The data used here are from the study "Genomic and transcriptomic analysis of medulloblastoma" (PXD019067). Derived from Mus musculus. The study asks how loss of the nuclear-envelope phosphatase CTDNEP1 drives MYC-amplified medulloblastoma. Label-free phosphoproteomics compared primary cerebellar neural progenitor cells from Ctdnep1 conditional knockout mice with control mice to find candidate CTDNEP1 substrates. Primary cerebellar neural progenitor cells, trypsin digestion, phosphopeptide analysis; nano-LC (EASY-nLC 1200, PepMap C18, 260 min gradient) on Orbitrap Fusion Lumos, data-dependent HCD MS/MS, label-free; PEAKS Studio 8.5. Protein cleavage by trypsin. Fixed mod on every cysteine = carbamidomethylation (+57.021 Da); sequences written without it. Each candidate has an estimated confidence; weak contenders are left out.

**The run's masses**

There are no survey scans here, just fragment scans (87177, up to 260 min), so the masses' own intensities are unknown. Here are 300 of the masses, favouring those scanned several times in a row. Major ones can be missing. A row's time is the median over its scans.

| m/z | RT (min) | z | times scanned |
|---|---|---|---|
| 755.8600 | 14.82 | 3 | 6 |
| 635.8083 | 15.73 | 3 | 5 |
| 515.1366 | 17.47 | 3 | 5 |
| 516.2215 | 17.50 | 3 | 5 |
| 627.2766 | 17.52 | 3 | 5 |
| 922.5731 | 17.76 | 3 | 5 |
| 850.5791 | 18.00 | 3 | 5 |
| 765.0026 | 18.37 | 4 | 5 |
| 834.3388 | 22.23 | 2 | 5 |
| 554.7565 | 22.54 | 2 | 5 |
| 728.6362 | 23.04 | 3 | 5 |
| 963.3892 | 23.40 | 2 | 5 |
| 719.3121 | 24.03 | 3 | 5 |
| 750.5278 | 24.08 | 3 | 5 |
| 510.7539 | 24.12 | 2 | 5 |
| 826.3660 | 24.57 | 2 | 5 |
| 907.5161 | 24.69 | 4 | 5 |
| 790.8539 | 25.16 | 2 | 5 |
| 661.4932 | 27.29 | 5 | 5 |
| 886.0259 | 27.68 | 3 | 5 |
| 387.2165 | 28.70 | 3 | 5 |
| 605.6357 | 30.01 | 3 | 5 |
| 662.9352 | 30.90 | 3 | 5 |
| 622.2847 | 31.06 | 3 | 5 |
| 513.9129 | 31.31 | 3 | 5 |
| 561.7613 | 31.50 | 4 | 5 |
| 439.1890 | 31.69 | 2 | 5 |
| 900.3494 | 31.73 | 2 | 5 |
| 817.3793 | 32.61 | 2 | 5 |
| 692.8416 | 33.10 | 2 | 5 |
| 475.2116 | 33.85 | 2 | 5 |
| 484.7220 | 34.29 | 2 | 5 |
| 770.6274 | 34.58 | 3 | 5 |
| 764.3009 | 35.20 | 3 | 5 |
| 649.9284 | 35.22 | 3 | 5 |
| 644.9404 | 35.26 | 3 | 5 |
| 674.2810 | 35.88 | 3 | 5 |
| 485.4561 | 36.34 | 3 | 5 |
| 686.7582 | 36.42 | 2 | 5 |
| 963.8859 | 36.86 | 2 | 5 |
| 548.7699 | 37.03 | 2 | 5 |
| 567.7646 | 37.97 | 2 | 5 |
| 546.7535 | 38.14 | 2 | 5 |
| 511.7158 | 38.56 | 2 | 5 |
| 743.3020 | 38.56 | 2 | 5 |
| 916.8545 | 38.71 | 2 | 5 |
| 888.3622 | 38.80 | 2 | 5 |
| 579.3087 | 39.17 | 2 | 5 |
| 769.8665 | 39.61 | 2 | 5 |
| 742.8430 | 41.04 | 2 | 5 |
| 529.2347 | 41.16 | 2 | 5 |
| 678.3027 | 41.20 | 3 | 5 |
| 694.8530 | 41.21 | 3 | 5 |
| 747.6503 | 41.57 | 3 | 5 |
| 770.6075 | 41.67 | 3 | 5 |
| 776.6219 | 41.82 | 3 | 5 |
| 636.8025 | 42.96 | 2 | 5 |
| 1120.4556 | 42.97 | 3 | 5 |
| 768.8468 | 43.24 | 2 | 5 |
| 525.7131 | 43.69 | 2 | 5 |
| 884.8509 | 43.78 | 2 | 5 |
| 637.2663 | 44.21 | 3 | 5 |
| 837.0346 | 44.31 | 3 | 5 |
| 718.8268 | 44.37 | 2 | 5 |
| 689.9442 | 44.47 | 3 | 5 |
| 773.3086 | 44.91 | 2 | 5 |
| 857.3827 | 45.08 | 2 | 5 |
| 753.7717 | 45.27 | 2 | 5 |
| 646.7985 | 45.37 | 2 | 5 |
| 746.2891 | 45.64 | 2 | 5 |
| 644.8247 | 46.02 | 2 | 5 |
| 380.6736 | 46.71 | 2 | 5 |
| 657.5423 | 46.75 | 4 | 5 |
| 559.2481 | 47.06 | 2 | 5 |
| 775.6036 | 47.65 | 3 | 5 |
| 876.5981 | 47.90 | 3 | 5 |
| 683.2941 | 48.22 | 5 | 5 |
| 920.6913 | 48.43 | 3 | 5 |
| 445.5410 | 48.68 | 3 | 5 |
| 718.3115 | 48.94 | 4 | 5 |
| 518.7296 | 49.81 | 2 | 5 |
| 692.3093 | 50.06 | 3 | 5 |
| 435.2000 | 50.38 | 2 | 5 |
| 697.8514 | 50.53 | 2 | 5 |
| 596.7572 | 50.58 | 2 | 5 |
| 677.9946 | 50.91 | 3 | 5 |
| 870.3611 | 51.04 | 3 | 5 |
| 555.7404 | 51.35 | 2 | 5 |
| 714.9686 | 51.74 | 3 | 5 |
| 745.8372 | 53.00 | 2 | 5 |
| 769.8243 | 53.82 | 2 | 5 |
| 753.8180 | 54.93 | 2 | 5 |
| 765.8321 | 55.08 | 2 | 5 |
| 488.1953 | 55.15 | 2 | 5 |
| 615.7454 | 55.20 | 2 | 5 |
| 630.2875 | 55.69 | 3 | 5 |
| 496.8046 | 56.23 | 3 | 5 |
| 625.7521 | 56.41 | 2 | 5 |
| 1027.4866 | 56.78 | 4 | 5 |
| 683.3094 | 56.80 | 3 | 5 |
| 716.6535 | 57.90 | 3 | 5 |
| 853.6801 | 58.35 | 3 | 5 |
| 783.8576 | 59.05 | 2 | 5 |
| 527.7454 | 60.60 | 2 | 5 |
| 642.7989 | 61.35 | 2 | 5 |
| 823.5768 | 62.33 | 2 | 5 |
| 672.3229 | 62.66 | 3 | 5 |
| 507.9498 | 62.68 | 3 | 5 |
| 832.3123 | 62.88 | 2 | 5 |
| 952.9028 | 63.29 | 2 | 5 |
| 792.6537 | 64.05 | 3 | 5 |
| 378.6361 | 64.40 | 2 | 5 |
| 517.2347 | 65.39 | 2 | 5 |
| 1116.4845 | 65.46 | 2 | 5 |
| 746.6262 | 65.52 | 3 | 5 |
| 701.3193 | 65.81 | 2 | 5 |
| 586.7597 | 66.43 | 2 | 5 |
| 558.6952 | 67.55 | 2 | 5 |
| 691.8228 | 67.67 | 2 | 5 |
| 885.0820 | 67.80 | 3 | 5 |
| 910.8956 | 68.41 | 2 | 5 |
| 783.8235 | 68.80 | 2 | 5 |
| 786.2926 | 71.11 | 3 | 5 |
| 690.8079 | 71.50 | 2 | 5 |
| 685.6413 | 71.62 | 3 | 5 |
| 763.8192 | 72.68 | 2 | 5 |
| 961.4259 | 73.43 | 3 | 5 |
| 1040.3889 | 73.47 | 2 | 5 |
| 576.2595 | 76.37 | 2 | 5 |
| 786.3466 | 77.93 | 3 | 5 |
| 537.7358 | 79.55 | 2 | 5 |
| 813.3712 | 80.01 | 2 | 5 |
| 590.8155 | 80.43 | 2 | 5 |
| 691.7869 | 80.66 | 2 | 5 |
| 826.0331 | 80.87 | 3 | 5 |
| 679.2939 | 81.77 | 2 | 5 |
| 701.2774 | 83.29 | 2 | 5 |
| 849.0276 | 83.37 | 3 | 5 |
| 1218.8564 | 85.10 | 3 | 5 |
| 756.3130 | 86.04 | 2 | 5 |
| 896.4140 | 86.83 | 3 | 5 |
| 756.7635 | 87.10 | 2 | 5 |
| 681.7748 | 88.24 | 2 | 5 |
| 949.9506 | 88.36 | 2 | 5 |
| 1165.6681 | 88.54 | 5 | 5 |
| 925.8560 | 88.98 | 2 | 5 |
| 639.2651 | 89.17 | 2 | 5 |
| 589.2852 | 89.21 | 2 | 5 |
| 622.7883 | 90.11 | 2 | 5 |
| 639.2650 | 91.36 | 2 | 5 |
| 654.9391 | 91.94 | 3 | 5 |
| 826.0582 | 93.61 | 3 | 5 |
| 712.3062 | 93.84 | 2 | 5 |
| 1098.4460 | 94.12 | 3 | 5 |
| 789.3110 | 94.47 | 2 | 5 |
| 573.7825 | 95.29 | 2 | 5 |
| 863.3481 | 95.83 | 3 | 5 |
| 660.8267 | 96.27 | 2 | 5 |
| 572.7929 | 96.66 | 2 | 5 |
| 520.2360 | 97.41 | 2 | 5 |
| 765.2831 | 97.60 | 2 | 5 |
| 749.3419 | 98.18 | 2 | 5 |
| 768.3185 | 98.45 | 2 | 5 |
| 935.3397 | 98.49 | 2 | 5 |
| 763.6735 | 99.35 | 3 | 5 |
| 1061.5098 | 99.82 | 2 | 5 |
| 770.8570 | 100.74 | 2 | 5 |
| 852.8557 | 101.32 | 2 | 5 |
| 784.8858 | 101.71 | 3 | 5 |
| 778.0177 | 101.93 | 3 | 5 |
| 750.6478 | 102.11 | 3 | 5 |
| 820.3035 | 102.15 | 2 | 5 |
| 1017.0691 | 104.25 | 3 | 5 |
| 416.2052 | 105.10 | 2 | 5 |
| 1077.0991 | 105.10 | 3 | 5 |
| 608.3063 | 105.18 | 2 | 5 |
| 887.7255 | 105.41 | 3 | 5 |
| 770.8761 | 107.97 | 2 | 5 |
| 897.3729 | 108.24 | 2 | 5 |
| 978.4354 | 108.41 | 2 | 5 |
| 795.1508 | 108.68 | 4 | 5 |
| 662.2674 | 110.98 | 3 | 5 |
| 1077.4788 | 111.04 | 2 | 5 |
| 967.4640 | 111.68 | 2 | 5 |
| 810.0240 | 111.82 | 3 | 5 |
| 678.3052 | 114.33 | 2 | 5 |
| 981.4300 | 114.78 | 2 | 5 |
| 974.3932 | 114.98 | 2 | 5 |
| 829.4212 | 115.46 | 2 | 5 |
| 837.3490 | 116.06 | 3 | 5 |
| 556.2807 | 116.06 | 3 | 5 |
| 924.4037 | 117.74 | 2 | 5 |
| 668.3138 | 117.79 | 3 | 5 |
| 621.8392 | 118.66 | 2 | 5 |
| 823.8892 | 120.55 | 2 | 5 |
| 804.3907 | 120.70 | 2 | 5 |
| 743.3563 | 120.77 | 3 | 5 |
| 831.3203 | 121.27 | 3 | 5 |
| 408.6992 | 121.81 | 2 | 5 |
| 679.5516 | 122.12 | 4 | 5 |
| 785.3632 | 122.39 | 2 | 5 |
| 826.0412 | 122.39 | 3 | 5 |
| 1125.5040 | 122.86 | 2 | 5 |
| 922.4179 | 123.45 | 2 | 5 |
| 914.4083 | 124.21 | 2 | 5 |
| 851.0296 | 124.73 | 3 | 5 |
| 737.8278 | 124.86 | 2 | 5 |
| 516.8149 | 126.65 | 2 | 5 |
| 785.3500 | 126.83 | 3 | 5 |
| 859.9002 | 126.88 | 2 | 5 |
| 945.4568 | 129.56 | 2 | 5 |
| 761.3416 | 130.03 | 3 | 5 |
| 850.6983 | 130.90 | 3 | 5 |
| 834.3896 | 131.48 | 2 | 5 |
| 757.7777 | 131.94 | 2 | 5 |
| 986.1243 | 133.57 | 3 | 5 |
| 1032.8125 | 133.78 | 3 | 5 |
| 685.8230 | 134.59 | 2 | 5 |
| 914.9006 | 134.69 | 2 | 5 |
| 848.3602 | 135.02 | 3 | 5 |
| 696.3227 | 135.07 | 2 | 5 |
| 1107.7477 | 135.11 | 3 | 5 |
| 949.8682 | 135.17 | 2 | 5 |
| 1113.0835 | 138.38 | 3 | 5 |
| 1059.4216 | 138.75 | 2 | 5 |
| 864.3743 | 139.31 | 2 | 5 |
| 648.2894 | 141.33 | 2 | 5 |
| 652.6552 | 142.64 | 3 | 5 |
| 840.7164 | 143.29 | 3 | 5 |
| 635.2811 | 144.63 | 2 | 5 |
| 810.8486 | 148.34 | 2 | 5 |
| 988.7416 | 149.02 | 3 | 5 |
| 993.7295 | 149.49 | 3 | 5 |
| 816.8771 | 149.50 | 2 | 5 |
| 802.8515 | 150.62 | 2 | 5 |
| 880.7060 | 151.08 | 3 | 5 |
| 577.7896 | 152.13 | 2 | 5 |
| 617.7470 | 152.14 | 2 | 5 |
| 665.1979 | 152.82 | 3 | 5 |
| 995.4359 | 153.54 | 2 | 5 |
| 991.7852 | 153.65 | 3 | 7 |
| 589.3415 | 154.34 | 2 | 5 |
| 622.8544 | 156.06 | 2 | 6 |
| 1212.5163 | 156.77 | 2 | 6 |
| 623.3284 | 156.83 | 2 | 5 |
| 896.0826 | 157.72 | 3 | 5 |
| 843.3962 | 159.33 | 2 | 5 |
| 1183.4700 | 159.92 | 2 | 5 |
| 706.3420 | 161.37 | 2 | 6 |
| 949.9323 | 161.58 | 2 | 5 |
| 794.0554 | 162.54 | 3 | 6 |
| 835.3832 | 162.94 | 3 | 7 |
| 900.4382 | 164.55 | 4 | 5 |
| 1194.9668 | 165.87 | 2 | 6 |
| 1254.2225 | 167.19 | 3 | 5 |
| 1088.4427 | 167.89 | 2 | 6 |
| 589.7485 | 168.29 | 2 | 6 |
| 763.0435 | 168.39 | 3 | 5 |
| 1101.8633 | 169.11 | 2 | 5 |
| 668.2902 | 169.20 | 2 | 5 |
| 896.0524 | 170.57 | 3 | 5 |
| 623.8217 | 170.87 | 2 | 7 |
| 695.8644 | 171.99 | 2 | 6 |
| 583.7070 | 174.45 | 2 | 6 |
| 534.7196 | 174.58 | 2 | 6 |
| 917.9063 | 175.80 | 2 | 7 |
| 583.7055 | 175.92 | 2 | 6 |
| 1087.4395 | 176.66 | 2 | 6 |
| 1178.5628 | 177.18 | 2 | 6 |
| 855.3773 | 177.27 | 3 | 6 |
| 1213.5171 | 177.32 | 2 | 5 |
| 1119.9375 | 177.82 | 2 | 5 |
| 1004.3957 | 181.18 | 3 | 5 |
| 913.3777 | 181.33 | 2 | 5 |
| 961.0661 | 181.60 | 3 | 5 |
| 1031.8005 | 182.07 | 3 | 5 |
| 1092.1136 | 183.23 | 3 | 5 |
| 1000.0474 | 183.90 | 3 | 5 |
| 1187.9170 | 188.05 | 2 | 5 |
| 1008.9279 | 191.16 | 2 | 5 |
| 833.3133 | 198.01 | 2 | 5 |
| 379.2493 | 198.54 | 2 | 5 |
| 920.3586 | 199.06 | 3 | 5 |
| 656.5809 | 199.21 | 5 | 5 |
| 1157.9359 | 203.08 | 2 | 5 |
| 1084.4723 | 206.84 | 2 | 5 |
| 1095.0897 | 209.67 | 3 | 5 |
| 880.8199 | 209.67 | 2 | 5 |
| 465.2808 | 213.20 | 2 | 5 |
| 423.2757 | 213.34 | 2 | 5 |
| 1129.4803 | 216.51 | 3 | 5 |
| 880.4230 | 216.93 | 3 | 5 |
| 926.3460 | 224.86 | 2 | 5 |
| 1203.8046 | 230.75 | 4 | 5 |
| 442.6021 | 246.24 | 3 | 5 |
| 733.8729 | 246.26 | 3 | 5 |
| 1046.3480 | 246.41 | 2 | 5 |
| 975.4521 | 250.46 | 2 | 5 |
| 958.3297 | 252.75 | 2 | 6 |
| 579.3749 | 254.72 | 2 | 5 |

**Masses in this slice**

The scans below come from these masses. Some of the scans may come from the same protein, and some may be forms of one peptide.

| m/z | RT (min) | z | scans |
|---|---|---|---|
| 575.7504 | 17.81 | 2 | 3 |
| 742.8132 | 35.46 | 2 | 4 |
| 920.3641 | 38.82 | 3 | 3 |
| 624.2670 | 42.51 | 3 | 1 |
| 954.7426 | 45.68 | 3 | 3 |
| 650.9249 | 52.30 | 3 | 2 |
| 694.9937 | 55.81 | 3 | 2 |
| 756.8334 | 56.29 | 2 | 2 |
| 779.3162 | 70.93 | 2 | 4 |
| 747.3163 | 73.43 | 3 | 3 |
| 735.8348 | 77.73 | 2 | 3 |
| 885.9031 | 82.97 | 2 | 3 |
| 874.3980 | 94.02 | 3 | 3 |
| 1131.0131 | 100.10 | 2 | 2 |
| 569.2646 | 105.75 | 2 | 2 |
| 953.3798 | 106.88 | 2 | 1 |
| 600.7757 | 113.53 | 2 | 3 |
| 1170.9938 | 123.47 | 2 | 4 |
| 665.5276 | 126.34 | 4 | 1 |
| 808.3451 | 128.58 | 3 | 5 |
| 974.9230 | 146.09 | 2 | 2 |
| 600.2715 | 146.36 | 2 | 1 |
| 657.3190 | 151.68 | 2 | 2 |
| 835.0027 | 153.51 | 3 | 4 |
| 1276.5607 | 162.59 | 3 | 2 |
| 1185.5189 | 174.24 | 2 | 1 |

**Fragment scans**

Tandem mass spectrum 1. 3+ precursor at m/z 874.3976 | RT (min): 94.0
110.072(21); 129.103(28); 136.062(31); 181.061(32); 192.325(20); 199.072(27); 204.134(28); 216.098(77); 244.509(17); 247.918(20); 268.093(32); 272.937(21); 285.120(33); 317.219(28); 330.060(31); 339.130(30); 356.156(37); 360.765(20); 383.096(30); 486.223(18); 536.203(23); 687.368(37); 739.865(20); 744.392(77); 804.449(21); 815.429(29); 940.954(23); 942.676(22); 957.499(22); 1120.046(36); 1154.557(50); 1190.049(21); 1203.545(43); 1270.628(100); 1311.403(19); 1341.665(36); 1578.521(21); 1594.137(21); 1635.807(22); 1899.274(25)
Rank 1: SQS(ph)ASSIDVSTHAPSEAAAGPGSELGK
Confidence: fair
Could also be: SQSASS(ph)IDVSTHAPSEAAAGPGSELGK - speculative; SQSAS(ph)SIDVSTHAPSEAAAGPGSELGK - speculative
Localization is not certain.
Source protein: Phosphatidylinositide phosphatase SAC2 (Inpp5f, Q8CDA1)
Interpreted peaks (first sequence): 110.072 = Imm-H | 129.103 = y1-H2O | 199.072 = b2-NH3 | 204.134 = y2 | 216.098 = b2 | 285.120 = b3-H3PO4 | 317.219 = y3 | 356.156 = b4-H3PO4 | 383.096 = b3 | 687.368 = y7 | 739.865 = y16++ | 744.392 = y8 | 815.429 = y9 | 940.954 = y20++ | 957.499 = y11 | 1120.046 = y24++ | 1154.557 = y25-H3PO4++ | 1203.545 = y25++ | 1270.628 = y14 | 1341.665 = y15

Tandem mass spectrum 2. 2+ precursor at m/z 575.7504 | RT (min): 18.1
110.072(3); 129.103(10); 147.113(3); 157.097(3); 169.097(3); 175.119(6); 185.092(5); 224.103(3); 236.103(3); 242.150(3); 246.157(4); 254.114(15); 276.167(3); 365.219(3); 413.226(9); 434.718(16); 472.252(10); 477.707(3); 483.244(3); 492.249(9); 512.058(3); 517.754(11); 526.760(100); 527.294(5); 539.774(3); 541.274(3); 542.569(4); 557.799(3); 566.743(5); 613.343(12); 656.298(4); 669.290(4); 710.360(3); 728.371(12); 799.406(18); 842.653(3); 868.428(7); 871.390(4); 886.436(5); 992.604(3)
Rank 1: SPS(ph)ADSIHTR
Confidence: good
Source protein: Phosphatidylinositide phosphatase SAC2 (Inpp5f, Q8CDA1)
Interpreted peaks: 110.072 = Imm-H | 157.097 = a2 | 175.119 = y1 | 185.092 = b2 | 254.114 = b3-H3PO4 | 276.167 = y2 | 413.226 = y3 | 434.718 = y8-H3PO4++ | 483.244 = y9-H3PO4++ | 526.760 = prec-H3PO4++ | 566.743 = prec-H2O++ | 613.343 = y5 | 710.360 = y6-H2O | 728.371 = y6 | 799.406 = y7 | 868.428 = y8-H3PO4

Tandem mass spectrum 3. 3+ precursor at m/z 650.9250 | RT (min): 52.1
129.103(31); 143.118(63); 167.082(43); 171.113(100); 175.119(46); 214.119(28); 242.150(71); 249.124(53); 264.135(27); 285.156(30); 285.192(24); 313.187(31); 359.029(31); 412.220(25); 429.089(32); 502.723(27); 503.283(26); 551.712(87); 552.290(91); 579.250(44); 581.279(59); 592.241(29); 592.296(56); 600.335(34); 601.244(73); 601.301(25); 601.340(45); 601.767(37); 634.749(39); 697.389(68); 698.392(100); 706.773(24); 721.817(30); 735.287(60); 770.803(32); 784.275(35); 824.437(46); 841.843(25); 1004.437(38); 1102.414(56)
Rank 1: VAAAAGSGPS(ph)PPCS(ph)PGHDR
Confidence: firm
Source protein: Phosphatidylinositol 4-kinase type 2-alpha (Pi4k2a, Q2TBE6)
Interpreted peaks: 143.118 = a2 | 171.113 = b2 | 175.119 = y1 | 214.119 = internal AAA | 242.150 = b3 | 285.156 = internal AAAA | 285.192 = a4 | 313.187 = b4 | 502.723 = y9-H3PO4++ | 551.712 = y9++ | 581.279 = y5 | 634.749 = y11-H3PO4++ | 706.773 = y13-H3PO4++ | 735.287 = y14-H3PO4++ | 770.803 = y15-H3PO4++ | 784.275 = y14++ | 841.843 = y17-H3PO4++ | 1004.437 = y9-H3PO4 | 1102.414 = y9

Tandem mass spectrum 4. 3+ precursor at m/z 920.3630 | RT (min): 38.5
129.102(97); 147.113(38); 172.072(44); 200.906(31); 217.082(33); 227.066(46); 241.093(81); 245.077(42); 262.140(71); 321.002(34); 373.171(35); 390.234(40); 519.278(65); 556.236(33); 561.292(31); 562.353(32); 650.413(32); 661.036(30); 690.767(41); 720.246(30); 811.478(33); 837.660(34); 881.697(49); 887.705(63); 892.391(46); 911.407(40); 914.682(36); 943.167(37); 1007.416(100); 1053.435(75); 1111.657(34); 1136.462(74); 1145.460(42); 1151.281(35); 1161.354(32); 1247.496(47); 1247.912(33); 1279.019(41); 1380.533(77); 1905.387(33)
Rank 1: NGSLDS(ph)PGKQDAEDEEDEEDEKDK
Confidence: good
Source protein: Nuclear migration protein nudC (Nudc, O35685)
Interpreted peaks: 129.102 = y1-H2O | 147.113 = y1 | 172.072 = b2 | 217.082 = internal ED-CO | 227.066 = internal ED-H2O | 241.093 = b3-H2O | 245.077 = internal ED | 262.140 = y2 | 373.171 = y6-H2O++ | 390.234 = y3 | 519.278 = y4 | 556.236 = b6-H3PO4 | 690.767 = y11++ | 887.705 = prec-H3PO4+++ | 892.391 = y7 | 914.682 = prec-NH3+++ | 1007.416 = y8 | 1053.435 = y18++ | 1136.462 = y9 | 1145.460 = y20-H3PO4++ | 1247.496 = y10-H2O | 1380.533 = y11

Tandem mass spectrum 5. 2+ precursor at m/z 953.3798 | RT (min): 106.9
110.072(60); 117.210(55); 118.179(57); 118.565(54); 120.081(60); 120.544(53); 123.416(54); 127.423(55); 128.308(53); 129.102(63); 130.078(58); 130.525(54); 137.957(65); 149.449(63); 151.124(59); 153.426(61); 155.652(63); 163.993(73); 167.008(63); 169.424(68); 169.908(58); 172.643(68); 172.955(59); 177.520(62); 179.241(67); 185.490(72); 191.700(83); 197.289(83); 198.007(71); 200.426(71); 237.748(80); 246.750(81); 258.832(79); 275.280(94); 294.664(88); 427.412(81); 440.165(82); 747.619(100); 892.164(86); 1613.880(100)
Rank 1: unassigned

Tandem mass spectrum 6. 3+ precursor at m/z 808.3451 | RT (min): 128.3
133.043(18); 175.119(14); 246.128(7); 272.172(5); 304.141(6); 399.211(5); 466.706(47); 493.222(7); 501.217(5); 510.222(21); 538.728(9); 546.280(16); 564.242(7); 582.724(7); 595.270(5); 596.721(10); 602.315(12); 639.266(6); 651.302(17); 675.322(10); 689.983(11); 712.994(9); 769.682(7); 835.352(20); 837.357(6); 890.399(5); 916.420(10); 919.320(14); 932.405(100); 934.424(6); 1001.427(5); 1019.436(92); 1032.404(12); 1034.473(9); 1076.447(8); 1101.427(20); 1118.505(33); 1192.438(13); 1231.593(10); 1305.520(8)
Rank 1: STS(ph)PHDVDLCLVSPCEFSHR
Confidence: fair
Could also be: ST(ph)SPHDVDLCLVSPCEFSHR - speculative; S(ph)TSPHDVDLCLVSPCEFSHR - speculative
Localization is not certain.
Source protein: Microtubule-associated protein 1S (Map1s, Q8C052)
Interpreted peaks (first sequence): 133.043 = Imm-C(cam) | 175.119 = y1 | 399.211 = y3 | 466.706 = y7++ | 501.217 = y8-H2O++ | 510.222 = y8++ | 546.280 = y4 | 564.242 = internal PHDVD | 596.721 = b10++ | 675.322 = y5 | 689.983 = y17+++ | 835.352 = y6 | 919.320 = b8 | 932.405 = y7 | 934.424 = b9-H3PO4 | 1001.427 = y8-H2O | 1019.436 = y8 | 1032.404 = b9 | 1034.473 = y17++ | 1118.505 = y9 | 1192.438 = b10 | 1231.593 = y10 | 1305.520 = b11

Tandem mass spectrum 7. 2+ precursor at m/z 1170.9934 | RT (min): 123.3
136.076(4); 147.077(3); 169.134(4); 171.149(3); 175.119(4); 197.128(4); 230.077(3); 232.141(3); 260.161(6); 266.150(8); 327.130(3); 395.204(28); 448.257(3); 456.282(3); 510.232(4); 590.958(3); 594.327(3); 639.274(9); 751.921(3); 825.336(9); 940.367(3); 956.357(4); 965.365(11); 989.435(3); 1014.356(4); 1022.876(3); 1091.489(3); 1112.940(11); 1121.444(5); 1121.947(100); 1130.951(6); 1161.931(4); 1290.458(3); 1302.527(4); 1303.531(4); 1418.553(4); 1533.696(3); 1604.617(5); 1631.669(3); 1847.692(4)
Rank 1: DNPVS(ph)PQKDEQGQQSS(ph)PVLQ
Confidence: fair
Could also be: DNPVS(ph)PQKDEQGQQS(ph)SPVLQ - speculative
Localization is not certain.
Source protein: tRNA methyltransferase 10 homolog A (Trmt10a, A0A0R4J205)
Interpreted peaks (first sequence): 147.077 = y1 | 230.077 = b2 | 260.161 = y2 | 327.130 = b3 | 456.282 = y4 | 1533.696 = b14-H3PO4 | 1631.669 = b14

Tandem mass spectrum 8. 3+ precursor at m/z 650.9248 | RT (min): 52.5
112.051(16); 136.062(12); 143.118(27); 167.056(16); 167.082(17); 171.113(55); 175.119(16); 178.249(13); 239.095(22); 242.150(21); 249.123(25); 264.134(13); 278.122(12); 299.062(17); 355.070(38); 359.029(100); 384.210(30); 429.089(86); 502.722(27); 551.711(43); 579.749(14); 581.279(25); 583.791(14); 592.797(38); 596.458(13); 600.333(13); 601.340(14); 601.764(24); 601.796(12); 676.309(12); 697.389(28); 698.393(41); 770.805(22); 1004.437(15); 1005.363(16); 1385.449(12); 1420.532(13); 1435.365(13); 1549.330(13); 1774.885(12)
Same precursor as scan 3 and at about the same time. The peaks in common include that scan's b2, b3, y1, y5 and y9++.
Rank 1: VAAAAGSGPS(ph)PPCS(ph)PGHDR
Confidence: tentative
Could also be: VAAAAGS(ph)GPSPPCS(ph)PGHDR - speculative
Localization is not certain.
Source protein: Phosphatidylinositol 4-kinase type 2-alpha (Pi4k2a, Q2TBE6)
Interpreted peaks (first sequence): 143.118 = a2 | 171.113 = b2 | 175.119 = y1 | 242.150 = b3 | 502.722 = y9-H3PO4++ | 551.711 = y9++ | 581.279 = y5 | 770.805 = y15-H3PO4++ | 1004.437 = y9-H3PO4 | 1005.363 = y8

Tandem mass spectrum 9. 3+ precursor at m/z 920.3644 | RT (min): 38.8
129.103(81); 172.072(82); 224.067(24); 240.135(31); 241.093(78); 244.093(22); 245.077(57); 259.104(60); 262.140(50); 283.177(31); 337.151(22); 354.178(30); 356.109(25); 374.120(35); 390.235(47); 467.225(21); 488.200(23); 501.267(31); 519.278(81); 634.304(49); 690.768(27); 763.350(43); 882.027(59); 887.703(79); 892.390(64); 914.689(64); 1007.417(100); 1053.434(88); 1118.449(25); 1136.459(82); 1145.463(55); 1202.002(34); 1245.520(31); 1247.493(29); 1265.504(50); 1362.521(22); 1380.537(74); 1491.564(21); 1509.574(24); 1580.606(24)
The same precursor as scan 4 and at about the same time. The peaks in common include scan 4's y3, y4, y7, y8, y9, y11, y11++ and y18++.
Rank 1: NGSLDS(ph)PGKQDAEDEEDEEDEKDK
Confidence: firm
Source protein: Nuclear migration protein nudC (Nudc, O35685)
Interpreted peaks: 129.103 = y1-H2O | 172.072 = b2 | 241.093 = b3-H2O | 244.093 = internal QD | 245.077 = internal ED | 259.104 = b3 | 262.140 = y2 | 283.177 = internal PGK | 354.178 = b4-H2O | 356.109 = internal EDE-H2O | 374.120 = internal EDE | 390.235 = y3 | 488.200 = internal DEKD | 501.267 = y4-H2O | 519.278 = y4 | 634.304 = y5 | 690.768 = y11++ | 763.350 = y6 | 887.703 = prec-H3PO4+++ | 892.390 = y7 | 914.689 = prec-NH3+++ | 1007.417 = y8 | 1053.434 = y18++ | 1118.449 = y9-H2O | 1136.459 = y9 | 1145.463 = y20-H3PO4++ | 1202.002 = y21-H3PO4++ | 1245.520 = y22-H3PO4++ | 1247.493 = y10-H2O | 1265.504 = y10 | 1362.521 = b13-NH3 | 1380.537 = y11 | 1491.564 = y12-H2O | 1509.574 = y12 | 1580.606 = y13

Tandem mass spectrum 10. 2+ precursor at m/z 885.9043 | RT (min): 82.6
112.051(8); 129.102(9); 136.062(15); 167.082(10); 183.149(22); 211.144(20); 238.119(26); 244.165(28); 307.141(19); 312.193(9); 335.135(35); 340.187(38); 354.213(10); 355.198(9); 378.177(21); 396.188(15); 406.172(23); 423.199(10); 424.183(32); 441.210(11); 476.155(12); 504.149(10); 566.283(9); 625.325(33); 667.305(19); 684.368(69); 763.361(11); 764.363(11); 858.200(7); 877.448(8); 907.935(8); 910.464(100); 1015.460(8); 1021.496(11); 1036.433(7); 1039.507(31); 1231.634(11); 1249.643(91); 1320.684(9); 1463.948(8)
Rank 1: EGS(ph)PAPLEPEPGASQPK
Confidence: good
Source protein: Forkhead box protein K2 (Foxk2, Q3UCQ1)
Interpreted peaks: 129.102 = y1-H2O | 183.149 = internal PL-CO | 211.144 = internal PL | 244.165 = y2 | 340.187 = internal PLE | 354.213 = y3-H2O | 355.198 = y3-NH3 | 424.183 = b5-H3PO4 | 441.210 = internal PGASQ | 504.149 = b5-H2O | 566.283 = internal PLEPE | 625.325 = y12++ | 684.368 = y7 | 763.361 = b8-H3PO4 | 910.464 = y9 | 1021.496 = y10-H2O | 1039.507 = y10 | 1231.634 = y12-H2O | 1249.643 = y12 | 1320.684 = y13

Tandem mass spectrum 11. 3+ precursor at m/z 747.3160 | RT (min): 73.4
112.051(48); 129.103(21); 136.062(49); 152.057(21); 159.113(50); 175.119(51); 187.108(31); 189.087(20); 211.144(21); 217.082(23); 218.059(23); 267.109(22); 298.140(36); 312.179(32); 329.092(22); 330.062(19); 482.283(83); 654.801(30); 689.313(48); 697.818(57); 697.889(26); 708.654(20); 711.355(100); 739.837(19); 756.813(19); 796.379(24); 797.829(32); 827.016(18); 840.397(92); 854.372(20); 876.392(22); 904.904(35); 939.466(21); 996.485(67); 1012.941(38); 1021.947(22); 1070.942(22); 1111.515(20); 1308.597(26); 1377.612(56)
Rank 1: VSEGCLTSS(ph)QDGVENDGLHR
Confidence: good
Source protein: Pseudouridylate synthase 7 homolog (Pus7, Q91VU7)
Interpreted peaks: 159.113 = a2 | 175.119 = y1 | 187.108 = b2 | 189.087 = internal TS | 217.082 = internal SE | 218.059 = internal GC | 298.140 = b3-H2O | 312.179 = y2 | 482.283 = y4 | 654.801 = y12-H3PO4++ | 711.355 = y6 | 797.829 = y14++ | 840.397 = y7 | 854.372 = y15++ | 939.466 = y8 | 996.485 = y9 | 1021.947 = y19-H3PO4++ | 1070.942 = y19++ | 1111.515 = y10 | 1308.597 = y12-H3PO4

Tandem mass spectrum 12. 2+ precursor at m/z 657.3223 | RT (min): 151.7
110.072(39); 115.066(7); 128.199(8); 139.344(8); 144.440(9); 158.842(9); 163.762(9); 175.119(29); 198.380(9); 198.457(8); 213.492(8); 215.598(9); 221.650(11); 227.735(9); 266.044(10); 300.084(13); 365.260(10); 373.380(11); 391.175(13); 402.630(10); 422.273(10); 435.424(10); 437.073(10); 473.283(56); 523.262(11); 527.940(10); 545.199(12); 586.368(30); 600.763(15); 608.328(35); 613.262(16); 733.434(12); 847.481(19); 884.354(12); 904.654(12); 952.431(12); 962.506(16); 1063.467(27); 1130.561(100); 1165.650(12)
Rank 1: LS(ph)ADNFIGIQR
Confidence: good
Source protein: Cyclin-Y-like protein 1 (Ccnyl1, D3YUJ3)
Interpreted peaks: 175.119 = y1 | 473.283 = y4 | 586.368 = y5 | 608.328 = prec-H3PO4++ | 733.434 = y6 | 847.481 = y7 | 962.506 = y8

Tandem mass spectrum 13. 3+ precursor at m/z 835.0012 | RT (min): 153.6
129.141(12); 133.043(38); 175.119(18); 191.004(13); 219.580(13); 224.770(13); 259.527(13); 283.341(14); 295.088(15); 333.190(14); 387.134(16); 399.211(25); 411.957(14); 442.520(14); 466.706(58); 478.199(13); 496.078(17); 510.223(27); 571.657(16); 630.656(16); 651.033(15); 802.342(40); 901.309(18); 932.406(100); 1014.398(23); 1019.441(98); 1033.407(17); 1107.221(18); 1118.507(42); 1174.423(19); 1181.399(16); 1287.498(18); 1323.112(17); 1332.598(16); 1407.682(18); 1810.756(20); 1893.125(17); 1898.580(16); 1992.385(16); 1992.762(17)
Rank 1: S(ph)TS(ph)PHDVDLCLVSPCEFSHR
Confidence: tentative
Could also be: ST(ph)S(ph)PHDVDLCLVSPCEFSHR - speculative; S(ph)T(ph)SPHDVDLCLVSPCEFSHR - speculative
Localization is not certain.
Source protein: Microtubule-associated protein 1S (Map1s, Q8C052)
Interpreted peaks (first sequence): 133.043 = Imm-C(cam) | 175.119 = y1 | 387.134 = internal PCE | 399.211 = y3 | 466.706 = y7++ | 510.223 = y8++ | 802.342 = prec-H3PO4+++ | 901.309 = b8-H3PO4 | 932.406 = y7 | 1014.398 = b9-H3PO4 | 1019.441 = y8 | 1118.507 = y9 | 1174.423 = b10-H3PO4

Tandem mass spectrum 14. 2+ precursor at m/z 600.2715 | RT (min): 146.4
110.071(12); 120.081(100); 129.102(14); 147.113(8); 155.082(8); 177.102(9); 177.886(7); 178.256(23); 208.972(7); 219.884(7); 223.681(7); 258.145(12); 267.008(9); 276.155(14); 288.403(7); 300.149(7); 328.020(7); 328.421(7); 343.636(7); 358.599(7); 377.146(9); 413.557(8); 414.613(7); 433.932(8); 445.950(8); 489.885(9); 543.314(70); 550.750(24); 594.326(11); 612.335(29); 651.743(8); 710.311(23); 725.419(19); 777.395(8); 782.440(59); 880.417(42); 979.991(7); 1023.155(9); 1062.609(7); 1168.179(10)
Rank 1: DGFGLS(ph)PGIEK
Confidence: firm
Source protein: A-kinase anchor protein 9 (Akap9, Q70FJ1)
Interpreted peaks: 120.081 = Imm-F | 129.102 = y1-H2O | 147.113 = y1 | 155.082 = internal PG | 258.145 = y2-H2O | 276.155 = y2 | 377.146 = b4 | 543.314 = y5 | 612.335 = y6-H3PO4 | 710.311 = y6 | 725.419 = y7-H3PO4 | 782.440 = y8-H3PO4 | 880.417 = y8

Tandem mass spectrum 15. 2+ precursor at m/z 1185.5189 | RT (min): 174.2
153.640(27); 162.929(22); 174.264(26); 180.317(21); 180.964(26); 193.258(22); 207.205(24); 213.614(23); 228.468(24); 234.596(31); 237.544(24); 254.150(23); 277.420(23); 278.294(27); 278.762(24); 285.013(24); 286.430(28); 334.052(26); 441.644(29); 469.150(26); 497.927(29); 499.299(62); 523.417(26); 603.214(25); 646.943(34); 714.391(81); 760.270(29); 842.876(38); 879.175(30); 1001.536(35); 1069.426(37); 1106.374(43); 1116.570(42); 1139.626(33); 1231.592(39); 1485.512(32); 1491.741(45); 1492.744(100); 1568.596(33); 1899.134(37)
Rank 1: YSSCS(ph)TIFLDDSTVSQPNLR
Confidence: tentative
Could also be: YSS(ph)CSTIFLDDSTVSQPNLR - speculative; YSSCST(ph)IFLDDSTVSQPNLR - speculative; YS(ph)SCSTIFLDDSTVSQPNLR - speculative
Localization is not certain.
Source protein: Cyclin-Y-like protein 1 (Ccnyl1, D3YUJ3)
Interpreted peaks (first sequence): 499.299 = y4 | 714.391 = y6 | 1001.536 = y9 | 1116.570 = y10 | 1231.592 = y11 | 1491.741 = y13

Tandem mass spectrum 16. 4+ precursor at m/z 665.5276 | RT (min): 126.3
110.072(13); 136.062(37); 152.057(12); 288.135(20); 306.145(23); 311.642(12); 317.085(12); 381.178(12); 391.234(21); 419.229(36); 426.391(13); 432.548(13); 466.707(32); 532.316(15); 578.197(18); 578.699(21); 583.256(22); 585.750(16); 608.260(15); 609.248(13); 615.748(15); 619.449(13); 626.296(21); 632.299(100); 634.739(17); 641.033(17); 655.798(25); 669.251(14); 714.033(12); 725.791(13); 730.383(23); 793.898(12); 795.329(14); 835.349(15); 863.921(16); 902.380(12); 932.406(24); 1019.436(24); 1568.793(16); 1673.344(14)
Rank 1: RS(ph)TS(ph)PHDVDLCLVSPCEFSHR
Confidence: tentative
Could also be: RST(ph)S(ph)PHDVDLCLVSPCEFSHR - speculative; RS(ph)T(ph)SPHDVDLCLVSPCEFSHR - speculative
Localization is not certain.
Source protein: Microtubule-associated protein 1S (Map1s, Q8C052)
Interpreted peaks (first sequence): 110.072 = Imm-H | 466.707 = y7++ | 578.197 = b9++ | 578.699 = b9++ iso1 | 585.750 = b10-H3PO4++ | 634.739 = b10++ | 641.033 = prec-H3PO4++++ | 835.349 = y6 | 932.406 = y7 | 1019.436 = y8

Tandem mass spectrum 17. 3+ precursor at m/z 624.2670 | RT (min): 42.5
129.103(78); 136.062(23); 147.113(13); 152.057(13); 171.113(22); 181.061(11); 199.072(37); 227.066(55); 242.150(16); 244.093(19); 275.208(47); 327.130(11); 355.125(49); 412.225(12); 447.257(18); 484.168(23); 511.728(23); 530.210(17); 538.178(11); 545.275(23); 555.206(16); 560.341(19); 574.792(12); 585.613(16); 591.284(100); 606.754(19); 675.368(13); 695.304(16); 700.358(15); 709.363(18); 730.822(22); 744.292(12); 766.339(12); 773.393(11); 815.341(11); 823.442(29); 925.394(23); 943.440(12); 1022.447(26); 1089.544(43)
Relative to scan 3, this peptide measures about 79.97 Da lighter. Shared peaks include that scan's b2 and b3. Shifted by that mass, divided by the ion's charge: scan 3's y9 to 1022.447, y9++ to 511.728, y14++ to 744.292.
Rank 1: VAAAAGSGPS(ph)PPCSPGHDR
Confidence: fair
Could also be: VAAAAGS(ph)GPSPPCSPGHDR - speculative
Localization is not certain.
Source protein: Phosphatidylinositol 4-kinase type 2-alpha (Pi4k2a, Q2TBE6)
Interpreted peaks (first sequence): 171.113 = b2 | 242.150 = b3 | 511.728 = y9++ | 695.304 = y14-H3PO4++ | 730.822 = y15-H3PO4++ | 744.292 = y14++ | 766.339 = y16-H3PO4++ | 925.394 = y8 | 1022.447 = y9

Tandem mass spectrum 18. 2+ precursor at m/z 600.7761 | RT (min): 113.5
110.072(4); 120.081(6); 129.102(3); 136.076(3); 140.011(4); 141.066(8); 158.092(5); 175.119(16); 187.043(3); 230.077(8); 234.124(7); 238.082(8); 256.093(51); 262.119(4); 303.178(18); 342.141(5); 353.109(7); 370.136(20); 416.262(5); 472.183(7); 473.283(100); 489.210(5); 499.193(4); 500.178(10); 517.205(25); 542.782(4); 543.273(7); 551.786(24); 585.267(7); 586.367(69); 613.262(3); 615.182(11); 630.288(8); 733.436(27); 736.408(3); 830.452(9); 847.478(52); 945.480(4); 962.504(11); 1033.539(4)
Against scan 12, the neutral mass is about 113.09 Da lighter. The peaks in common include scan 12's y1, y4, y5, y6, y7 and y8.
Rank 1: S(ph)ADNFIGIQR
Confidence: firm
Source protein: Cyclin-Y-like protein 1 (Ccnyl1, D3YUJ3)
Interpreted peaks: 120.081 = Imm-F | 140.011 = a1 | 141.066 = b2-H3PO4 | 158.092 = y1-NH3 | 175.119 = y1 | 230.077 = internal DN | 234.124 = internal NF-CO | 256.093 = b3-H3PO4 | 262.119 = internal NF | 303.178 = y2 | 370.136 = b4-H3PO4 | 416.262 = y3 | 473.283 = y4 | 517.205 = b5-H3PO4 | 551.786 = prec-H3PO4++ | 586.367 = y5 | 615.182 = b5 | 630.288 = b6-H3PO4 | 733.436 = y6 | 830.452 = y7-NH3 | 847.478 = y7 | 945.480 = y8-NH3 | 962.504 = y8 | 1033.539 = y9

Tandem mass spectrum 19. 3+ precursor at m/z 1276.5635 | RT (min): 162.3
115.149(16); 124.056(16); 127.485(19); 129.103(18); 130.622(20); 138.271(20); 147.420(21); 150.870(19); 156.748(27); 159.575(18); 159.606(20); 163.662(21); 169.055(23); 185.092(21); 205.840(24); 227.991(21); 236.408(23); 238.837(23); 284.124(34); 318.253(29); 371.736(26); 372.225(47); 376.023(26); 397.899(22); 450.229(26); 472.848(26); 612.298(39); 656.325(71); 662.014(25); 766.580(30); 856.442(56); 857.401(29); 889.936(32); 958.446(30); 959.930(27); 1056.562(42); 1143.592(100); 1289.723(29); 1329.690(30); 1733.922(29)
Rank 1: SPVQEASSATDTDTNS(ph)QEDPADTASVSSLSLSTGYTK
Confidence: speculative
Could also be: SPVQEASSATDTDTNSQEDPADT(ph)ASVSSLSLSTGYTK - speculative; SPVQEASSATDT(ph)DTNSQEDPADTASVSSLSLSTGYTK - speculative; SPVQEASSATDTDT(ph)NSQEDPADTASVSSLSLSTGYTK - speculative
Localization is not certain.
Source protein: Protein FAM91A1 (Fam91a1, Q3UVG3)
Interpreted peaks (first sequence): 129.103 = y1-H2O | 185.092 = b2 | 284.124 = internal DPA | 612.298 = b6 | 656.325 = y6 | 856.442 = y8 | 857.401 = b9 | 958.446 = b10 | 1056.562 = y10 | 1143.592 = y11 | 1329.690 = y13

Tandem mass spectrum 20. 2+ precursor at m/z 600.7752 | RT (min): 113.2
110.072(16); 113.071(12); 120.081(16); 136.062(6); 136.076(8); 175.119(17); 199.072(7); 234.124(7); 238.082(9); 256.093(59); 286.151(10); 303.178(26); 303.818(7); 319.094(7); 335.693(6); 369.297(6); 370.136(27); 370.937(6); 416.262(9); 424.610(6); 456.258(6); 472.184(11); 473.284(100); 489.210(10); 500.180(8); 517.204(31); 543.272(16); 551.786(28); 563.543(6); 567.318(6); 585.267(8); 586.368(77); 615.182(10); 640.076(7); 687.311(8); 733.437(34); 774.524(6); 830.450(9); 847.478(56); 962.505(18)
Same precursor as scan 18 and at about the same time. Shared peaks include scan 18's y1, y2, y3, y4, y5, y6, y7 and y8.
Rank 1: S(ph)ADNFIGIQR
Confidence: firm
Source protein: Cyclin-Y-like protein 1 (Ccnyl1, D3YUJ3)
Interpreted peaks: 120.081 = Imm-F | 175.119 = y1 | 256.093 = b3-H3PO4 | 286.151 = y2-NH3 | 303.178 = y2 | 370.136 = b4-H3PO4 | 416.262 = y3 | 456.258 = y4-NH3 | 473.284 = y4 | 517.204 = b5-H3PO4 | 551.786 = prec-H3PO4++ | 586.368 = y5 | 615.182 = b5 | 687.311 = b7-H3PO4 | 733.437 = y6 | 830.450 = y7-NH3 | 847.478 = y7 | 962.505 = y8

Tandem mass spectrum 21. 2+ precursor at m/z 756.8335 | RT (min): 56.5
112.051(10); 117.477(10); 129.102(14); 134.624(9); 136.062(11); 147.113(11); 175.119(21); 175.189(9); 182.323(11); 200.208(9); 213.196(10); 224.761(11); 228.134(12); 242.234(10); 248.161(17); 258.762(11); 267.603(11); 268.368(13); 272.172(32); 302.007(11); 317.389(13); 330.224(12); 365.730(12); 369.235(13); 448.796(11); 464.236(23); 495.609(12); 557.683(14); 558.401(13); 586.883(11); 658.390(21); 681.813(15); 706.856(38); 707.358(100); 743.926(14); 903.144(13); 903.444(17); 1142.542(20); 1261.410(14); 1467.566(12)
Rank 1: LNQSS(ph)PDNLTDTK
Confidence: fair
Could also be: LNQS(ph)SPDNLTDTK - speculative
Localization is not certain.
Source protein: Calmodulin-regulated spectrin-associated protein 2 (Camsap2, Q8C1B1)
Interpreted peaks (first sequence): 129.102 = y1-H2O | 147.113 = y1 | 228.134 = b2 | 248.161 = y2 | 464.236 = y4 | 903.444 = y8

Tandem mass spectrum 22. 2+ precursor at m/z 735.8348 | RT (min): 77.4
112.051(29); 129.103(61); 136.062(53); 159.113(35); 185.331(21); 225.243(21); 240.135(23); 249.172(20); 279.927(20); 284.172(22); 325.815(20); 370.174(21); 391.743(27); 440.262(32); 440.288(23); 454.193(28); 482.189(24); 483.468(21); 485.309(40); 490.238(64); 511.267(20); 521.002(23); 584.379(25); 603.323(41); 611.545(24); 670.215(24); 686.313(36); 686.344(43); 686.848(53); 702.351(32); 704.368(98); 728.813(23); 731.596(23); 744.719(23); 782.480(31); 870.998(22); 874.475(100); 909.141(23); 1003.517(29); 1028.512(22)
Rank 1: S(ph)VSNEGLTLNNSR
Confidence: tentative
Could also be: SVS(ph)NEGLTLNNSR - speculative
Localization is not certain.
Source protein: Calmodulin-regulated spectrin-associated protein 2 (Camsap2, Q8C1B1)
Interpreted peaks (first sequence): 370.174 = b4-H3PO4 | 490.238 = y4 | 603.323 = y5 | 686.848 = prec-H3PO4++ | 704.368 = y6 | 874.475 = y8 | 1003.517 = y9

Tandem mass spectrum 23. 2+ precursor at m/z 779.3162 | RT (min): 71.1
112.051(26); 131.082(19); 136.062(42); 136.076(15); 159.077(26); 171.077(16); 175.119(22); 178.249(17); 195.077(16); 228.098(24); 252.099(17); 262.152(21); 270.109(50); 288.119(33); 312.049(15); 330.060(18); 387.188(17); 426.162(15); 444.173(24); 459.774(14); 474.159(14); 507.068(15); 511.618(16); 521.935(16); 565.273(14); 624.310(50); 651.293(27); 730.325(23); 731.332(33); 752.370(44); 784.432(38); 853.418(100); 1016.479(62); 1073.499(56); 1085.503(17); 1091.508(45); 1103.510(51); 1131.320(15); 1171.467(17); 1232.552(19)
Rank 1: SAS(ph)ESYTQSFQSR
Confidence: firm
Source protein: Phosphatidylinositol 4-kinase type 2-alpha (Pi4k2a, Q2TBE6)
Interpreted peaks: 131.082 = a2 | 136.076 = Imm-Y | 159.077 = b2 | 175.119 = y1 | 228.098 = b3-H3PO4 | 262.152 = y2 | 444.173 = b5-H3PO4 | 624.310 = y5 | 651.293 = y11-H3PO4++ | 730.325 = prec-H3PO4++ | 752.370 = y6 | 853.418 = y7 | 1016.479 = y8 | 1085.503 = y9-H2O | 1103.510 = y9 | 1232.552 = y10

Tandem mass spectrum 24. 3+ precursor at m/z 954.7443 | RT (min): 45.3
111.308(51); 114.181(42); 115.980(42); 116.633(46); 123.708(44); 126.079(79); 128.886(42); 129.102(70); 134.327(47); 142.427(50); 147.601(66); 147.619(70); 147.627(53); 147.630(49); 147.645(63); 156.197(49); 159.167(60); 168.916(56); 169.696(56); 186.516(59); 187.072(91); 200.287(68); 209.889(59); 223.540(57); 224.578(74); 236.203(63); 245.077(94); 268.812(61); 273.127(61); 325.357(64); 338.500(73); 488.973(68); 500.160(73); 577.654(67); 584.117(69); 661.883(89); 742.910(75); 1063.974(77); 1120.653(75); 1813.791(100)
Rank 1: no peptide assigned

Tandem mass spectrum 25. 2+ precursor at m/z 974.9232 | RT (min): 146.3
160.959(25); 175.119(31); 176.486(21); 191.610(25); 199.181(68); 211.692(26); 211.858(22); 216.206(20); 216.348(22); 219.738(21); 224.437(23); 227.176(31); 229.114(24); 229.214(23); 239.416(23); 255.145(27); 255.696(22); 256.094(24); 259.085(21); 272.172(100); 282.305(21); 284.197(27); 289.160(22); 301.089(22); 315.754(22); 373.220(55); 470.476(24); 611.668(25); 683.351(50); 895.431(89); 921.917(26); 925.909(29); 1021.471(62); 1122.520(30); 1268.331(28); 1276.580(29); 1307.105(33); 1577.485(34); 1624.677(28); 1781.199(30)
Rank 1: LLGSENDTGS(ph)PDFYTPR
Confidence: firm
Source protein: FERM domain-containing protein 4A (Frmd4a, Q8BIE6)
Interpreted peaks: 175.119 = y1 | 199.181 = a2 | 227.176 = b2 | 255.145 = y2-NH3 | 272.172 = y2 | 284.197 = b3 | 373.220 = y3 | 683.351 = y5 | 895.431 = y7 | 1021.471 = y9-H3PO4 | 1122.520 = y10-H3PO4 | 1624.677 = y15-H3PO4

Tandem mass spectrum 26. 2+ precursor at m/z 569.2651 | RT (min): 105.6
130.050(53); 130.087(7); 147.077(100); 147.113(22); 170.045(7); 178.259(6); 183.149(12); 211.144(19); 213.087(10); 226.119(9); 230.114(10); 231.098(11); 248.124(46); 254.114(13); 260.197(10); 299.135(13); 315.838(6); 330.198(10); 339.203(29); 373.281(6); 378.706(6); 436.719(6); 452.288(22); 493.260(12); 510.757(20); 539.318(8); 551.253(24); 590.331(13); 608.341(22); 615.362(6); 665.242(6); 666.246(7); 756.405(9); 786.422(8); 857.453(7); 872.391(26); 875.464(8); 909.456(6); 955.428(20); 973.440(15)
Rank 1: LPLQSS(ph)PSTQ
Confidence: good
Source protein: Kinetochore-associated protein DSN1 homolog (Dsn1, Q9CYC5)
Interpreted peaks: 130.050 = y1-NH3 | 147.077 = y1 | 183.149 = a2 | 211.144 = b2 | 230.114 = y2-H2O | 231.098 = y2-NH3 | 248.124 = y2 | 339.203 = internal PLQ | 452.288 = b4 | 539.318 = b5 | 608.341 = b6-H3PO4 | 872.391 = b8-H2O | 973.440 = b9-H2O

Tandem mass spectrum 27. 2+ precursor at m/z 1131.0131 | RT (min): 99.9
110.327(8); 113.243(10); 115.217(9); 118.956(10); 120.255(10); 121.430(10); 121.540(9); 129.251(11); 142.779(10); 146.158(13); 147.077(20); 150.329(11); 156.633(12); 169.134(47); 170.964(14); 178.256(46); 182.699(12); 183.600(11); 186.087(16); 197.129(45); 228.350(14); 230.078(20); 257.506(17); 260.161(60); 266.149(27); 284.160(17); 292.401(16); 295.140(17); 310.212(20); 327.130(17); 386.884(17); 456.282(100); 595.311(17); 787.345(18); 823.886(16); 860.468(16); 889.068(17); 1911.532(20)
Rank 1: DNPVS(ph)PQKDEQGQQSSPVLQ
Confidence: tentative
Could also be: DNPVSPQKDEQGQQSS(ph)PVLQ - speculative; DNPVSPQKDEQGQQS(ph)SPVLQ - speculative
Localization is not certain.
Source protein: tRNA methyltransferase 10 homolog A (Trmt10a, A0A0R4J205)
Interpreted peaks (first sequence): 147.077 = y1 | 230.078 = b2 | 260.161 = y2 | 266.149 = internal SPV-H2O | 284.160 = internal SPV | 310.212 = internal PVL | 327.130 = b3 | 456.282 = y4

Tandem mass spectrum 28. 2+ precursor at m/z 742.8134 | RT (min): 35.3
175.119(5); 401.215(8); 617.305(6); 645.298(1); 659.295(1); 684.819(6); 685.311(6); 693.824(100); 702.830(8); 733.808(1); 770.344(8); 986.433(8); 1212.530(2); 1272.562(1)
Rank 1: PSANREDFS(ph)PER
Confidence: good
Source protein: E3 ubiquitin-protein ligase RBBP6 (Rbbp6, P97868)
Interpreted peaks: 175.119 = y1 | 401.215 = y3 | 617.305 = y5-H3PO4 | 645.298 = y11-H3PO4++ | 693.824 = prec-H3PO4++ | 733.808 = prec-H2O++ | 770.344 = b7 | 986.433 = b9-H3PO4 | 1212.530 = b11-H3PO4

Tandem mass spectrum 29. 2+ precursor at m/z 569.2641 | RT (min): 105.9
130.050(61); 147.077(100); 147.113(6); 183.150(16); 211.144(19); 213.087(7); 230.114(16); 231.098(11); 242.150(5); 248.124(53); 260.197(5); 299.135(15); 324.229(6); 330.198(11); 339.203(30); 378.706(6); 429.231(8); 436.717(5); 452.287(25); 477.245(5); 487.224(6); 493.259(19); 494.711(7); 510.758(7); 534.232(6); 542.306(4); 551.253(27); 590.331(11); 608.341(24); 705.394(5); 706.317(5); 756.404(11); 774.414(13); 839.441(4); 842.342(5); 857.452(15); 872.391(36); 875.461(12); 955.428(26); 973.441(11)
The same precursor as scan 26 and at about the same time. Recurring here: scan 26's b2, b4, y1 and y2.
Rank 1: LPLQSS(ph)PSTQ
Confidence: fair
Could also be: LPLQS(ph)SPSTQ - speculative
Localization is not certain.
Source protein: Kinetochore-associated protein DSN1 homolog (Dsn1, Q9CYC5)
Interpreted peaks (first sequence): 130.050 = y1-NH3 | 147.077 = y1 | 183.150 = a2 | 211.144 = b2 | 230.114 = y2-H2O | 231.098 = y2-NH3 | 242.150 = internal LQ | 248.124 = y2 | 324.229 = b3 | 339.203 = internal PLQ | 452.287 = b4 | 608.341 = b6-H3PO4 | 705.394 = b7-H3PO4 | 706.317 = b6 | 872.391 = b8-H2O | 973.441 = b9-H2O

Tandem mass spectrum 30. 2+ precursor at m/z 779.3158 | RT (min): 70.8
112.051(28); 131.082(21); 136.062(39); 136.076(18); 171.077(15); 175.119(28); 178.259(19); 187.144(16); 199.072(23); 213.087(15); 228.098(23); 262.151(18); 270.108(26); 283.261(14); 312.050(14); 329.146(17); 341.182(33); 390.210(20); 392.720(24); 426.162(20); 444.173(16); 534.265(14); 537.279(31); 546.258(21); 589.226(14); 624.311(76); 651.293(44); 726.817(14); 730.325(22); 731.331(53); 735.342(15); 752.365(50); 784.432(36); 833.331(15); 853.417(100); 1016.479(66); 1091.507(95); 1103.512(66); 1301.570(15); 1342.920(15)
The same precursor as scan 23 and at about the same time. Shared peaks include scan 23's y1, y2, y5, y6, y7, y8 and y9.
Rank 1: SAS(ph)ESYTQSFQSR
Confidence: good
Source protein: Phosphatidylinositol 4-kinase type 2-alpha (Pi4k2a, Q2TBE6)
Interpreted peaks: 131.082 = a2 | 136.076 = Imm-Y | 175.119 = y1 | 228.098 = b3-H3PO4 | 262.151 = y2 | 390.210 = y3 | 444.173 = b5-H3PO4 | 537.279 = y4 | 624.311 = y5 | 651.293 = y11-H3PO4++ | 730.325 = prec-H3PO4++ | 735.342 = y6-NH3 | 752.365 = y6 | 853.417 = y7 | 1016.479 = y8 | 1103.512 = y9 | 1301.570 = y11-H3PO4

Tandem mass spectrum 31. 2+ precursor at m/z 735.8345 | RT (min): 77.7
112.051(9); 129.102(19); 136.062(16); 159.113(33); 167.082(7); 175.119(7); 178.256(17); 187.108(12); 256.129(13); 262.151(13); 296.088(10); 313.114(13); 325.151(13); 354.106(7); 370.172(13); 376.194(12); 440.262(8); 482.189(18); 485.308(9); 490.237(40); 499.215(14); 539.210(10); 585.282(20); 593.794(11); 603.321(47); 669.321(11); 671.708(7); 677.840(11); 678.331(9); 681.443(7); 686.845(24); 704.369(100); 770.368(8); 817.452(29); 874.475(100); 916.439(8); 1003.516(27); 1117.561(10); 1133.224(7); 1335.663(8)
Rank 1: SVS(ph)NEGLTLNNSR
Confidence: firm
Source protein: Calmodulin-regulated spectrin-associated protein 2 (Camsap2, Q8C1B1)
Interpreted peaks: 159.113 = a2 | 175.119 = y1 | 187.108 = b2 | 256.129 = b3-H3PO4 | 262.151 = y2 | 354.106 = b3 | 370.172 = b4-H3PO4 | 376.194 = y3 | 490.237 = y4 | 499.215 = b5-H3PO4 | 593.794 = y11-H3PO4++ | 603.321 = y5 | 669.321 = b7-H3PO4 | 686.845 = prec-H3PO4++ | 704.369 = y6 | 770.368 = b8-H3PO4 | 817.452 = y7 | 874.475 = y8 | 1003.516 = y9 | 1117.561 = y10

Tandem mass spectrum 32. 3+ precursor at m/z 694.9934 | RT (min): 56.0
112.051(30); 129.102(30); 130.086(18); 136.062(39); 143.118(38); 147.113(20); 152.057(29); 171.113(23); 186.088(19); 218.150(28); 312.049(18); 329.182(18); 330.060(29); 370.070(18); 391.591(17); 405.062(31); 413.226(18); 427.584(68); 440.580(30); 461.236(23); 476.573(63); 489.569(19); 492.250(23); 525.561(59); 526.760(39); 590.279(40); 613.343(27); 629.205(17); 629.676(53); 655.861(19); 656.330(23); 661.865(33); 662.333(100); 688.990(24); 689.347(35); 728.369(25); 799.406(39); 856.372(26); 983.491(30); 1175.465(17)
Relative to scan 2, the neutral mass is about 932.47 Da heavier. The peaks in common include that scan's y3, y5, y6 and y7.
Rank 1: GLES(ph)PLKKS(ph)PSADSIHTR
Confidence: good
Source protein: Phosphatidylinositide phosphatase SAC2 (Inpp5f, Q8CDA1)
Interpreted peaks: 143.118 = a2 | 171.113 = b2 | 413.226 = y3 | 492.250 = y9++ | 526.760 = y10-H3PO4++ | 613.343 = y5 | 662.333 = prec-H3PO4+++ | 688.990 = prec-H2O+++ | 728.369 = y6 | 799.406 = y7 | 983.491 = y9

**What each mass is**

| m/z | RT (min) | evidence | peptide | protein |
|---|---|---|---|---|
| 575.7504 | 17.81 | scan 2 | SPS(ph)ADSIHTR | Inpp5f |
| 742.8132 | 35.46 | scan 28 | PSANREDFS(ph)PER | Rbbp6 |
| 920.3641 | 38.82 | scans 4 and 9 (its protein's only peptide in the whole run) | NGSLDS(ph)PGKQDAEDEEDEEDEKDK | Nudc (rests on one peptide) |
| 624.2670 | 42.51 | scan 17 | VAAAAGSGPS(ph)PPCSPGHDR (site uncertain) | Pi4k2a |
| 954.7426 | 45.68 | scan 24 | no label | - |
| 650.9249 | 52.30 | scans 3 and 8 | VAAAAGSGPS(ph)PPCS(ph)PGHDR | Pi4k2a |
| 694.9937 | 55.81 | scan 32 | GLES(ph)PLKKS(ph)PSADSIHTR | Inpp5f |
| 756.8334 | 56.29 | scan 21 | LNQSS(ph)PDNLTDTK (site uncertain) | Camsap2 |
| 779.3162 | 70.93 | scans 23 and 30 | SAS(ph)ESYTQSFQSR | Pi4k2a |
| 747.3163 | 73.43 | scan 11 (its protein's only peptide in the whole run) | VSEGCLTSS(ph)QDGVENDGLHR | Pus7 (rests on one peptide) |
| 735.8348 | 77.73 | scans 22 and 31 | SVS(ph)NEGLTLNNSR | Camsap2 |
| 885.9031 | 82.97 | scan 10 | EGS(ph)PAPLEPEPGASQPK | Foxk2 |
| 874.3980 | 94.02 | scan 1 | SQS(ph)ASSIDVSTHAPSEAAAGPGSELGK (site uncertain) | Inpp5f |
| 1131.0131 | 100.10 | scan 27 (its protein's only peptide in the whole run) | DNPVS(ph)PQKDEQGQQSSPVLQ (site uncertain) | Trmt10a (rests on one peptide) |
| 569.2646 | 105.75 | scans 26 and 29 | LPLQSS(ph)PSTQ | Dsn1 |
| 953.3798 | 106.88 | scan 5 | no label | - |
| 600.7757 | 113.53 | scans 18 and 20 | S(ph)ADNFIGIQR | Ccnyl1 |
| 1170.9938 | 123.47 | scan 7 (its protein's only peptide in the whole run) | DNPVS(ph)PQKDEQGQQSS(ph)PVLQ (site uncertain) | Trmt10a (rests on one peptide) |
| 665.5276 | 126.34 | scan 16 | RS(ph)TS(ph)PHDVDLCLVSPCEFSHR (site uncertain) | Map1s |
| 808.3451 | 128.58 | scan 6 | STS(ph)PHDVDLCLVSPCEFSHR (site uncertain) | Map1s |
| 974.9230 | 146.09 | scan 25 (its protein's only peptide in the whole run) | LLGSENDTGS(ph)PDFYTPR | Frmd4a (rests on one peptide) |
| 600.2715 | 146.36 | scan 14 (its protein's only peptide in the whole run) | DGFGLS(ph)PGIEK | Akap9 (rests on one peptide) |
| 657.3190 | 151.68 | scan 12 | LS(ph)ADNFIGIQR | Ccnyl1 |
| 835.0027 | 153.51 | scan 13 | S(ph)TS(ph)PHDVDLCLVSPCEFSHR (site uncertain) | Map1s |
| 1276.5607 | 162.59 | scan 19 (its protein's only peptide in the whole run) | SPVQEASSATDTDTNS(ph)QEDPADTASVSSLSLSTGYTK (site uncertain) | Fam91a1 (rests on one peptide) |
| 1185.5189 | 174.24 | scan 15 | YSSCS(ph)TIFLDDSTVSQPNLR (site uncertain) | Ccnyl1 |

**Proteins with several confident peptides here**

- Scans 1, 2 and 32: 3 peptides of Phosphatidylinositide phosphatase SAC2 (Inpp5f, Q8CDA1). These scans cover residues 906-950 of its 1132 residues.
- Scans 3, 8, 17, 23 and 30: 2 peptides of Phosphatidylinositol 4-kinase type 2-alpha (Pi4k2a, Q2TBE6). These scans cover residues 38-56 and 460-472 of its 479 residues.
- Scans 6, 13 and 16: 2 peptides of Microtubule-associated protein 1S (Map1s, Q8C052). These scans cover residues 657-677 of its 973 residues.
- Scans 12, 15, 18 and 20: 3 peptides of Cyclin-Y-like protein 1 (Ccnyl1, D3YUJ3). These scans cover residues 126-145 and 351-361 of its 367 residues.
- Scans 21, 22 and 31: 2 peptides of Calmodulin-regulated spectrin-associated protein 2 (Camsap2, Q8C1B1). These scans cover residues 437-449 and 569-581 of its 1461 residues.